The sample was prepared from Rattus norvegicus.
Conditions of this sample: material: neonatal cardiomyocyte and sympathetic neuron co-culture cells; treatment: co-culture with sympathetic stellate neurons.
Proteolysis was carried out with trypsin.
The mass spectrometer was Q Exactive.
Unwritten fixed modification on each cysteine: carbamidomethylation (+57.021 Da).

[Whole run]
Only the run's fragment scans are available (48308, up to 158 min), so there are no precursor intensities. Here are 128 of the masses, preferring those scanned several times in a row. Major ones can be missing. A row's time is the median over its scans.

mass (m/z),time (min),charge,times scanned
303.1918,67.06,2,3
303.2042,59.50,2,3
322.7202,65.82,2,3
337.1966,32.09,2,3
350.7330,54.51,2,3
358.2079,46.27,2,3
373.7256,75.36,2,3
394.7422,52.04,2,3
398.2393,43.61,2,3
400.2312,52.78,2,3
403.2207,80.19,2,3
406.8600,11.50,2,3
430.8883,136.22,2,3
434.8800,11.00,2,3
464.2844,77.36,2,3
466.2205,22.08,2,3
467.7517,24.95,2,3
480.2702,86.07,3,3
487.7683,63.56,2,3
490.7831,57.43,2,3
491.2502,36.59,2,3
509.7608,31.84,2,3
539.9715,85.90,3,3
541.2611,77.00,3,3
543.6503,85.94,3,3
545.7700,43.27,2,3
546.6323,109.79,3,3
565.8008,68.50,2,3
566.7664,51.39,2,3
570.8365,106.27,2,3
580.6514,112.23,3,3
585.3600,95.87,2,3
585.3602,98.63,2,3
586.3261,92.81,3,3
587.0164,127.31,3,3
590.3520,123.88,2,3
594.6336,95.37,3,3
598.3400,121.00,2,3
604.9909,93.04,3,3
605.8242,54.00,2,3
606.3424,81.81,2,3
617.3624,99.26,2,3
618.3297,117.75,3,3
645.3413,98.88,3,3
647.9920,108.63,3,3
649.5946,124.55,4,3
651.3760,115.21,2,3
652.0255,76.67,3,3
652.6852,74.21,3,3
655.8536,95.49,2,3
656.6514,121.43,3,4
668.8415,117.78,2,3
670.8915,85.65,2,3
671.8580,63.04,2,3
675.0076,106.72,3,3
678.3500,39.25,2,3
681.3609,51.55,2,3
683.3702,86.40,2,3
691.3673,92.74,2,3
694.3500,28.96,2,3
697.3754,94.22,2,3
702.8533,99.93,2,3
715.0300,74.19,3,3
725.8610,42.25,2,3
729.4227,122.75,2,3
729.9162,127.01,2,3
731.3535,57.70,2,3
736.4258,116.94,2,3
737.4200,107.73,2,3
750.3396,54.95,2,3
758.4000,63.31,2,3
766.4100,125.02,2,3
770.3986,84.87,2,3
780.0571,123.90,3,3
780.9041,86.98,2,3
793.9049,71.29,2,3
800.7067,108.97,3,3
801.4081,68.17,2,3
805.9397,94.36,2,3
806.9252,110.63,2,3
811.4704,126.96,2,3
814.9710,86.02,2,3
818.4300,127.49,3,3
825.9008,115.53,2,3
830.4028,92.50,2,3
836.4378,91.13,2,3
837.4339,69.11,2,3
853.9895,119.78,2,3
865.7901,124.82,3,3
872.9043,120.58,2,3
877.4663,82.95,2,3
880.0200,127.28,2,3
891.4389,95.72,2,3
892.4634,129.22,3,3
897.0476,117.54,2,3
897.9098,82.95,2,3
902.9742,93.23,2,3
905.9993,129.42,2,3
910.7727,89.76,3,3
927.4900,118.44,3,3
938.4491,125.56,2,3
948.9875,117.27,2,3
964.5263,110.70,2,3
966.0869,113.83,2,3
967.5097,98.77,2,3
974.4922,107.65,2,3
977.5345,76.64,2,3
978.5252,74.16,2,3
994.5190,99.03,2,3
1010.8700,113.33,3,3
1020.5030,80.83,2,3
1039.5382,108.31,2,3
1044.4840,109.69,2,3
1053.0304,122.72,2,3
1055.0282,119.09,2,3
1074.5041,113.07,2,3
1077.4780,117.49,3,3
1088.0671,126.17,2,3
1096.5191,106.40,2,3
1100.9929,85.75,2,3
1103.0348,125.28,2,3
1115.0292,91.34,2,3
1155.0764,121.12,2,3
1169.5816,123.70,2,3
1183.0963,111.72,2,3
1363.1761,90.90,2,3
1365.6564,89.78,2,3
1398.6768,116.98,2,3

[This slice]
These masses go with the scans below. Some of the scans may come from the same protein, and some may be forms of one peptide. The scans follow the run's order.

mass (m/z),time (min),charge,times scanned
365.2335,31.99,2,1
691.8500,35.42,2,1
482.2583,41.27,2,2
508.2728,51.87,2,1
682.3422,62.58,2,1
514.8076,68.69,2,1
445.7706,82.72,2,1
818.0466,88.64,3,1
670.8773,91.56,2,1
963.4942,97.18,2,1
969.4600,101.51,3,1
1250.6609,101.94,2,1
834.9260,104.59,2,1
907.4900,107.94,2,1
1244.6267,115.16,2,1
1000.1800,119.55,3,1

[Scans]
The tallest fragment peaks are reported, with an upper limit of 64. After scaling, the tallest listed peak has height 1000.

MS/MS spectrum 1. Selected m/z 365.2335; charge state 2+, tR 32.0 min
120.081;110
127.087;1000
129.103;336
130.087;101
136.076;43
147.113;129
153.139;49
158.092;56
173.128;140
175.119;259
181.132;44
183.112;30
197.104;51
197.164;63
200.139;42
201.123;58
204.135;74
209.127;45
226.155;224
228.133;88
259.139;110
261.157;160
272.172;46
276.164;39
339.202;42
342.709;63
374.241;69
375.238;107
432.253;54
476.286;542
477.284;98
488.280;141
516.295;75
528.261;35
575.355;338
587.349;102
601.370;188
Annotated peaks:
- 129.103: y1-H2O
- 130.087: y1-NH3
- 147.113: y1
- 204.135: y2
- 226.155: b4-H2O(2+)
- 261.157: y3
- 339.202: b3-NH3
- 374.241: y4
- 488.280: y5
- 601.370: y6
Match: KLNIGGK
Estimated probability: 99%
Source protein: Ras-related protein Rab-21 (Rab21, Q6AXT5)

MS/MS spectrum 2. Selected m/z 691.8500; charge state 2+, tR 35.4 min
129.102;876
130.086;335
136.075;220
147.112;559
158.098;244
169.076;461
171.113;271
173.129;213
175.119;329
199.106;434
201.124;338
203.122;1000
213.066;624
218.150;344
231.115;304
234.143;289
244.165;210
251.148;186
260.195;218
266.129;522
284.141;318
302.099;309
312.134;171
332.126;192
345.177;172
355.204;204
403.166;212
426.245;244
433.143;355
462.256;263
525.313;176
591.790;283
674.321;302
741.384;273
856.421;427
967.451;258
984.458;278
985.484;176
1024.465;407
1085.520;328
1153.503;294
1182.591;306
Annotated peaks:
- 129.102: y1-H2O
- 130.086: y1-NH3
- 147.112: y1
- 173.129: a2
- 201.124: b2
- 218.150: y2
- 355.204: y3
- 426.245: y4
- 525.313: y5
- 591.790: y11(2+)
- 741.384: y7
- 856.421: y8
- 967.451: y9-NH3
- 984.458: y9
- 1085.520: y10
- 1182.591: y11
Match: LSPTQDSEVAHAK
Estimated probability: 99%
Source protein: Coiled-coil domain-containing protein 86 (Ccdc86, Q5XIB5)

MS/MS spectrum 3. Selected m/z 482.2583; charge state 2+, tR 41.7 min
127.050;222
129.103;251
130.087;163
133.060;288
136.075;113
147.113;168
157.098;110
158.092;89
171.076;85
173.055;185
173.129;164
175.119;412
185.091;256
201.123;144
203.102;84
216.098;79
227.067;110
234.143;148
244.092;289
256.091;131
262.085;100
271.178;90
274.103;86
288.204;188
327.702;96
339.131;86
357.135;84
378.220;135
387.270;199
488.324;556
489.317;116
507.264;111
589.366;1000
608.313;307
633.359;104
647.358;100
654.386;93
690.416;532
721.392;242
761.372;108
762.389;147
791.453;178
Annotated peaks:
- 158.092: y1-NH3
- 173.055: b2
- 173.129: int(TV-CO)
- 175.119: y1
- 185.091: int(TT-H2O)
- 201.123: int(TV)
- 203.102: int(TT)
- 256.091: b3-H2O
- 271.178: y2-NH3
- 274.103: b3
- 288.204: y2
- 357.135: b4-H2O
- 387.270: y3
- 488.324: y4
- 589.366: y5
- 690.416: y6
- 791.453: y7
Match: GDTTTTVLR
Estimated probability: 99%
Source protein: Collagen type XII alpha 1 chain (Col12a1, A0A0G2KAJ7)

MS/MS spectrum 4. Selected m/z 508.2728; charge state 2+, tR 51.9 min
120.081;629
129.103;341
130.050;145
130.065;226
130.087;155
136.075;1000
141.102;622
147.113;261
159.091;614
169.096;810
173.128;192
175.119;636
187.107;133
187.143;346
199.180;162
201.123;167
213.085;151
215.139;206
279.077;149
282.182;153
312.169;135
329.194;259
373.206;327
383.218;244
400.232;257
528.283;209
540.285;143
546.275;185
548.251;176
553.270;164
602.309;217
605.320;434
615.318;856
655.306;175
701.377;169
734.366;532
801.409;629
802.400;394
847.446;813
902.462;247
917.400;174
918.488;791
Annotated peaks:
- 159.091: immonium W
- 175.119: y1
- 187.143: a2
- 215.139: b2
- 312.169: y3-NH3
- 329.194: y3
- 400.232: y4
- 528.283: y5
- 615.318: y6
- 801.409: y7
- 902.462: y8
Match: ITWSQAPGR
Estimated probability: 90%
Runners-up: PALETESLR 5%
Another sequence also explains some of the peaks.
Source protein: Collagen type XII alpha 1 chain (Col12a1, A0A0G2KAJ7)

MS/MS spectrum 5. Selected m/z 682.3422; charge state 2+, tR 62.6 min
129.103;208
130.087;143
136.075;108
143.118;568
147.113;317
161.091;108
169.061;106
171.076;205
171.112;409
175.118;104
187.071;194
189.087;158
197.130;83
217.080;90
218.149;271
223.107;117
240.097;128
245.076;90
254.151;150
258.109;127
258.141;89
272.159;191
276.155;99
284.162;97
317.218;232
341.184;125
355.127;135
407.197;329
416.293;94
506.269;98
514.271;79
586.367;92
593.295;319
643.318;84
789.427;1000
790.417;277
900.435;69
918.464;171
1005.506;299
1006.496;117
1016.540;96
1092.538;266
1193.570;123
Annotated peaks:
- 129.103: y1-H2O
- 130.087: y1-NH3
- 143.118: a2
- 147.113: y1
- 161.091: int(TS-CO)
- 171.076: int(TS-H2O)
- 171.112: b2
- 189.087: int(TS)
- 197.130: int(PV)
- 217.080: int(SE)
- 254.151: b3-H2O
- 258.141: y2-H2O
- 272.159: b3
- 276.155: y2
- 284.162: int(PVS)
- 341.184: b4-H2O
- 407.197: y3
- 506.269: y4
- 514.271: int(PVSVM)
- 593.295: y5
- 643.318: int(PVSVME)
- 789.427: y7
- 900.435: y8-H2O
- 918.464: y8
- 1005.506: y9
- 1092.538: y10
- 1193.570: y11
Match: GLTSSEPVSVMEK
Estimated probability: 99%
Source protein: Collagen type XII alpha 1 chain (Col12a1, A0A0G2KAJ7)

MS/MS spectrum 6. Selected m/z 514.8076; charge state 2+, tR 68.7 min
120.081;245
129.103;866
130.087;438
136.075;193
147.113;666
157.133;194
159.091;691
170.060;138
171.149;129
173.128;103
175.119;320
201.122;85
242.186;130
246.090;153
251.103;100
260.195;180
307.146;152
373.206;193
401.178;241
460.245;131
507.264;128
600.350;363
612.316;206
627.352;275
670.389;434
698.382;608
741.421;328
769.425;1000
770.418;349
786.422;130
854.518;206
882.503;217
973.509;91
Annotated peaks:
- 129.103: y1-H2O
- 130.087: y1-NH3
- 147.113: y1
- 242.186: y2-H2O
- 260.195: y2
- 401.178: b3
- 627.352: b5
- 670.389: a6
- 698.382: b6
- 741.421: a7
- 769.425: b7
- 882.503: b8
Match: REDLLAAIK
Estimated probability: 98%
Source protein: Collagen type XII alpha 1 chain (Col12a1, A0A0G2KAJ7)

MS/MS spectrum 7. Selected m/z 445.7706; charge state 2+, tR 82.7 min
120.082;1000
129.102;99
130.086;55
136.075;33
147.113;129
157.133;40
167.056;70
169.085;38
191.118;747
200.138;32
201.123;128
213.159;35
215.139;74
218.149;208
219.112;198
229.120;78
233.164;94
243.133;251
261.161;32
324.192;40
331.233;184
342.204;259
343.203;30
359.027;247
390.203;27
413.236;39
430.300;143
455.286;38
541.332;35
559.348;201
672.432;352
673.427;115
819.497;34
Annotated peaks:
- 120.082: immonium F
- 129.102: y1-H2O
- 130.086: y1-NH3
- 147.113: y1
- 191.118: a2
- 200.138: y2-H2O
- 201.123: y2-NH3
- 213.159: int(VL)
- 215.139: int(LE-CO)
- 218.149: y2
- 219.112: b2
- 229.120: int(EV)
- 233.164: int(FL-CO)
- 243.133: int(LE)
- 261.161: int(FL)
- 324.192: int(LEV-H2O)
- 331.233: y3
- 342.204: int(LEV)
- 390.203: int(FLE)
- 413.236: int(EVLA)
- 430.300: y4
- 455.286: int(LEVL)
- 541.332: y5-H2O
- 559.348: y5
- 672.432: y6
- 819.497: y7
Match: AFLEVLAK
Estimated probability: 99%
Source protein: Collagen type XII alpha 1 chain (Col12a1, A0A0G2KAJ7)

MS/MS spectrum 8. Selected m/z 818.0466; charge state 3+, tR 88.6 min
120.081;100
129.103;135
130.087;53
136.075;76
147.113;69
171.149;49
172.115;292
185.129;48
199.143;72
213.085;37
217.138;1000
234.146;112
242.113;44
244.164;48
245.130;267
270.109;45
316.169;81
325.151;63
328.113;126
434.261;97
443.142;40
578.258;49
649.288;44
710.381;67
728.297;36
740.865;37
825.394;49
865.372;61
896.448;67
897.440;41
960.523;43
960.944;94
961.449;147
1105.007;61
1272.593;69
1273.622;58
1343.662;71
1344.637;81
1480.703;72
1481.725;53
Annotated peaks:
- 120.081: immonium F
- 129.103: y1-H2O
- 130.087: y1-NH3
- 136.075: immonium Y
- 147.113: y1
- 185.129: int(IA)
- 213.085: int(DP)
- 217.138: a2
- 234.146: y2
- 245.130: b2
- 316.169: b3
- 328.113: int(DPD)
- 434.261: y4
- 443.142: int(DPDD)
- 578.258: int(PDDIH)
- 710.381: y6
- 740.865: y13(2+)
- 825.394: y7
- 896.448: y8
- 960.944: y17(2+)
- 961.449: y17(2+) iso1
- 1272.593: y11
- 1343.662: y12
- 1480.703: y13
Match: MIATDPDDIHAYNVADFESLSK
Estimated probability: 99%
Source protein: Collagen type XII alpha 1 chain (Col12a1, A0A0G2KAJ7)

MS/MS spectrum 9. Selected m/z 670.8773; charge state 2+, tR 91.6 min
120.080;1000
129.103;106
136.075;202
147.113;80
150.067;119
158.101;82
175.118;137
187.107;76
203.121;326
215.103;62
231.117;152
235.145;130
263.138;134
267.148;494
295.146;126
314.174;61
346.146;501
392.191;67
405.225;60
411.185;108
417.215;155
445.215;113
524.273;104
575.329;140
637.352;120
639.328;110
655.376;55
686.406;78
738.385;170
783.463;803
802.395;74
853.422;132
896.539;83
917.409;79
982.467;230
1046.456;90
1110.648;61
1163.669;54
Annotated peaks:
- 129.103: y1-H2O
- 147.113: y1
- 203.121: a2
- 231.117: b2
- 314.174: int(VDV)
- 346.146: b3
- 417.215: a4
- 445.215: b4
- 524.273: int(PPSEI)
- 686.406: y6
- 783.463: y7
- 896.539: y8
- 1110.648: y10
Match: MVDVIPPSEILK
Estimated probability: 99%
Source protein: Mitochondrial proton/calcium exchanger protein (Letm1, Q5XIN6)

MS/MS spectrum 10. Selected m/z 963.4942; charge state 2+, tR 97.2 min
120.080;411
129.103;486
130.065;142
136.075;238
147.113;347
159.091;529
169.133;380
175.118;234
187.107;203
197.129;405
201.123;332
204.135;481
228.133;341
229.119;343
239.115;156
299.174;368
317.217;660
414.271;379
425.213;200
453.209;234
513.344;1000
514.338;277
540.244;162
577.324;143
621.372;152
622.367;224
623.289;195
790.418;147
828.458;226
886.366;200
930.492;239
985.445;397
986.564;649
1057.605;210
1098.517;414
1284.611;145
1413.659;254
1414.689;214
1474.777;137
Annotated peaks:
- 129.103: y1-H2O
- 147.113: y1
- 159.091: immonium W
- 169.133: int(PV-CO)
- 187.107: a2
- 197.129: int(PV)
- 201.123: int(VT)
- 204.135: y2
- 239.115: int(TH)
- 317.217: y3
- 425.213: a4
- 453.209: b4
- 513.344: y5
- 540.244: b5
- 623.289: b6-H2O
- 828.458: y7
- 886.366: b8
- 985.445: b9
- 1098.517: b10
- 1284.611: b11
- 1413.659: b12
Match: DVTHSTMNVIWEPVLGK
Estimated probability: 99%
Source protein: Collagen type XII alpha 1 chain (Col12a1, A0A0G2KAJ7)

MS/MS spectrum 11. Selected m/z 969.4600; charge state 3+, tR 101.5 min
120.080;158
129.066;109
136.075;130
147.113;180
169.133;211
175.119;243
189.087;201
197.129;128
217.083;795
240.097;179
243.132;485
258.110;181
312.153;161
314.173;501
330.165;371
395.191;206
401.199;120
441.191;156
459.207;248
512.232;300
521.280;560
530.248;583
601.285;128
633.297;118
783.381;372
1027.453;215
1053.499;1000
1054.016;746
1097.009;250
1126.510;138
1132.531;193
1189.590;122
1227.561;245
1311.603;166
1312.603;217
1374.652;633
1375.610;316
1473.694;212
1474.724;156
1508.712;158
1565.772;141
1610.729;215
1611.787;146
Annotated peaks:
- 120.080: immonium F
- 175.119: y1
- 189.087: a2
- 217.083: b2
- 243.132: int(EL)
- 312.153: b3-H2O
- 330.165: b3
- 395.191: int(PPAE)
- 441.191: b4-H2O
- 459.207: b4
- 512.232: b5-H2O
- 521.280: y4
- 530.248: b5
- 633.297: int(PPAETH)
- 783.381: y6
- 1027.453: y8
- 1053.499: y18(2+)
- 1097.009: y19(2+)
- 1126.510: y9
- 1132.531: y20(2+)
- 1227.561: y10
- 1374.652: y11
- 1473.694: y12
- 1610.729: y13
Match: SELEAIASPPAETHVFTVEDFDAFQR
Estimated probability: 90%
Source protein: Collagen type XII alpha 1 chain (Col12a1, A0A0G2KAJ7)

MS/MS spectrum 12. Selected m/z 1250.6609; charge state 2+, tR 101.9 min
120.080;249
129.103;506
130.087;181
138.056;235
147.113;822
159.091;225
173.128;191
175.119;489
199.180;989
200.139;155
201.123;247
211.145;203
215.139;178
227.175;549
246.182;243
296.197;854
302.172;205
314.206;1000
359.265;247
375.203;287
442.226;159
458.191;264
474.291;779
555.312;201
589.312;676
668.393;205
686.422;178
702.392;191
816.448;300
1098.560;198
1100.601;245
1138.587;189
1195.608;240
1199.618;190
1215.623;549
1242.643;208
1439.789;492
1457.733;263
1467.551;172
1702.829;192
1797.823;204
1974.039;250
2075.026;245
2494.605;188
Annotated peaks:
- 129.103: y1-H2O
- 130.087: y1-NH3
- 147.113: y1
- 173.128: int(IS-CO)
- 199.180: a2
- 201.123: int(IS)
- 215.139: int(LT)
- 227.175: b2
- 246.182: y2
- 296.197: b3-H2O
- 302.172: int(SLT)
- 314.206: b3
- 359.265: y3
- 458.191: int(NIDD)
- 474.291: y4
- 589.312: y5
- 668.393: b7-H2O
- 686.422: b7
- 702.392: y6
- 816.448: y7
- 1100.601: y10
- 1215.623: y11
- 1457.733: b14
Match: LISLTSALDENKDGNINIDDLVK
Estimated probability: 99%
Source protein: Mitochondrial proton/calcium exchanger protein (Letm1, Q5XIN6)

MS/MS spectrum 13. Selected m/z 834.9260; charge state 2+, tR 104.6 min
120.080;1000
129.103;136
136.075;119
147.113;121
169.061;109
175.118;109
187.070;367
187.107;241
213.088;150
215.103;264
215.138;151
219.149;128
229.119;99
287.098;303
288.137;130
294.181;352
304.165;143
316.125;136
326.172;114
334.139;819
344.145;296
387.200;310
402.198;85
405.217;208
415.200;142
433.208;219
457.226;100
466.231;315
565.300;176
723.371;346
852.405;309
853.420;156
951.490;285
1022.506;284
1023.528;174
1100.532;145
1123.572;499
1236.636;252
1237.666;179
Annotated peaks:
- 120.080: immonium F
- 129.103: y1-H2O
- 147.113: y1
- 169.061: b2-H2O
- 187.070: b2
- 215.138: int(LT)
- 229.119: int(VE)
- 294.181: y2
- 304.165: int(GFV)
- 316.125: b3-H2O
- 334.139: b3
- 415.200: b4-H2O
- 433.208: b4
- 466.231: y4
- 565.300: y5
- 723.371: y7
- 852.405: y8
- 951.490: y9
- 1022.506: y10
- 1123.572: y11
- 1236.636: y12
Match: EGFVLTAVEGTVGDFK
Estimated probability: 99%
Source protein: Similar to pM5 protein; DNA segment, Chr 7, ERATO Doi 156, expressed (Predicted) (Nomo1, A6JBA9)

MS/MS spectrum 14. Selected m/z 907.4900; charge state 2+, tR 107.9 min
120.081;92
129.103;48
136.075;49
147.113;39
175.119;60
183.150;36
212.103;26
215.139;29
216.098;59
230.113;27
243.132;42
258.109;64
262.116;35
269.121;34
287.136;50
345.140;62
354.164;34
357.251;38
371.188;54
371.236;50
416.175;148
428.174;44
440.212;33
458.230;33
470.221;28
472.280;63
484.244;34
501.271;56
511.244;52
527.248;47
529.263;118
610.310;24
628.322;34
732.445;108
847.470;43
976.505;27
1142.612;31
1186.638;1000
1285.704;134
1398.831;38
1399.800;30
Annotated peaks:
- 120.081: immonium F
- 175.119: y1
- 215.139: int(IT)
- 216.098: int(SQ)
- 230.113: int(QE-CO)
- 243.132: int(EL)
- 258.109: int(QE)
- 269.121: b3-H2O
- 287.136: b3
- 345.140: int(SQE)
- 371.188: int(QEL)
- 371.236: y3
- 416.175: b4
- 472.280: y4
- 511.244: b5-H2O
- 529.263: b5
- 610.310: b6-H2O
- 628.322: b6
- 732.445: y6
- 847.470: y7
- 976.505: y8
- 1186.638: y10
- 1285.704: y11
Match: ASQELVPIEDFITPVR
Estimated probability: 99%
Source protein: Large ribosomal subunit protein mL40 (Mrpl40, P83565)

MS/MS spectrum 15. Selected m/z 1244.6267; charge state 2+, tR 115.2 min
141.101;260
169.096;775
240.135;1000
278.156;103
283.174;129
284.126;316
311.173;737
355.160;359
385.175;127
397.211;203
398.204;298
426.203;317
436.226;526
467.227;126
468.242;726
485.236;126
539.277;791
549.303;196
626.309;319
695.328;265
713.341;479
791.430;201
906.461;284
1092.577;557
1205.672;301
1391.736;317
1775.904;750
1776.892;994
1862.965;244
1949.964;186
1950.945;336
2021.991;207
Annotated peaks:
- 141.101: int(PA-CO)
- 169.096: int(PA)
- 240.135: int(PAA)
- 278.156: y2
- 284.126: int(DPA)
- 311.173: int(PAAA)
- 355.160: int(DPAA)
- 397.211: b4
- 398.204: int(PAAAS)
- 436.226: y4
- 468.242: b5
- 485.236: int(PAAASS)
- 539.277: b6
- 549.303: y5
- 626.309: b7
- 695.328: b8-H2O
- 713.341: b8
- 791.430: y7
- 906.461: y8
- 1092.577: y10
- 1391.736: y13
- 1775.904: y17
- 1776.892: y17 iso1
- 1862.965: y18
- 1949.964: y19
Match: LDPAAASSPTGESVISVDELISAMK
Estimated probability: 99%
Source protein: Mitochondrial proton/calcium exchanger protein (Letm1, Q5XIN6)

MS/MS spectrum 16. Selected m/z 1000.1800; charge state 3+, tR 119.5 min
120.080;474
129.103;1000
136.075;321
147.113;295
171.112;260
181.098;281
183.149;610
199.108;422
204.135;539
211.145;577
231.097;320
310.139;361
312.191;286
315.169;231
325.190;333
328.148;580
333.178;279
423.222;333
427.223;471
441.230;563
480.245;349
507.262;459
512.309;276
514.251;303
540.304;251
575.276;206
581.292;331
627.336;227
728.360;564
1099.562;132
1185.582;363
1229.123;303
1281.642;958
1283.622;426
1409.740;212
Annotated peaks:
- 120.080: immonium F
- 129.103: y1-H2O
- 136.075: immonium Y
- 147.113: y1
- 171.112: int(PT-CO)
- 181.098: int(PT-H2O)
- 183.149: a2
- 199.108: int(PT)
- 204.135: y2
- 211.145: b2
- 231.097: int(TE)
- 312.191: b3
- 315.169: y3-H2O
- 325.190: int(PIN)
- 333.178: y3
- 423.222: b4-H2O
- 441.230: b4
- 480.245: y4
- 512.309: a5
- 514.251: int(PTEVS)
- 540.304: b5
- 581.292: y5
- 627.336: b6
- 728.360: y6
- 1229.123: y21(2+)
- 1281.642: y11
- 1409.740: y12
Match: LPTEVSPINYSLCLKPDLLDFTFEGK picked at isotope +2
Estimated probability: 95%
Source protein: Aminopeptidase (Npepps, F1M9V7)

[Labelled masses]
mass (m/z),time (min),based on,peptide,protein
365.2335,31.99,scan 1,KLNIGGK,Rab21
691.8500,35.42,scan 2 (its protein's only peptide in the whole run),LSPTQDSEVAHAK,Ccdc86 (rests on one peptide)
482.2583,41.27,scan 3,GDTTTTVLR,Col12a1
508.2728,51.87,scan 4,ITWSQAPGR,Col12a1
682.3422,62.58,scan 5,GLTSSEPVSVMEK,Col12a1
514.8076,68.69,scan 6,REDLLAAIK,Col12a1
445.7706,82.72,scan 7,AFLEVLAK,Col12a1
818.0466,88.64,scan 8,MIATDPDDIHAYNVADFESLSK,Col12a1
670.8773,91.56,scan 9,MVDVIPPSEILK,Letm1
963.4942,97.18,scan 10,DVTHSTMNVIWEPVLGK,Col12a1
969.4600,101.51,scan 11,SELEAIASPPAETHVFTVEDFDAFQR,Col12a1
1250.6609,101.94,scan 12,LISLTSALDENKDGNINIDDLVK,Letm1
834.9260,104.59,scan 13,EGFVLTAVEGTVGDFK,Nomo1
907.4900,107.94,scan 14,ASQELVPIEDFITPVR,Mrpl40
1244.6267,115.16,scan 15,LDPAAASSPTGESVISVDELISAMK,Letm1
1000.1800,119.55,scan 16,LPTEVSPINYSLCLKPDLLDFTFEGK picked at isotope +2,Npepps

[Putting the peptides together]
- Scans 3, 4, 5, 6, 7, 8, 10 and 11: 8 peptides of Collagen type XII alpha 1 chain (Col12a1, A0A0G2KAJ7). These scans cover residues 200-208, 409-421, 461-468, 582-607, 741-749, 863-871, 1345-1366 and 1576-1592 of its 3064 residues.
- Scans 9, 12 and 15: 3 peptides of Mitochondrial proton/calcium exchanger protein (Letm1, Q5XIN6). These scans cover residues 514-525, 634-658 and 668-690 of its 739 residues.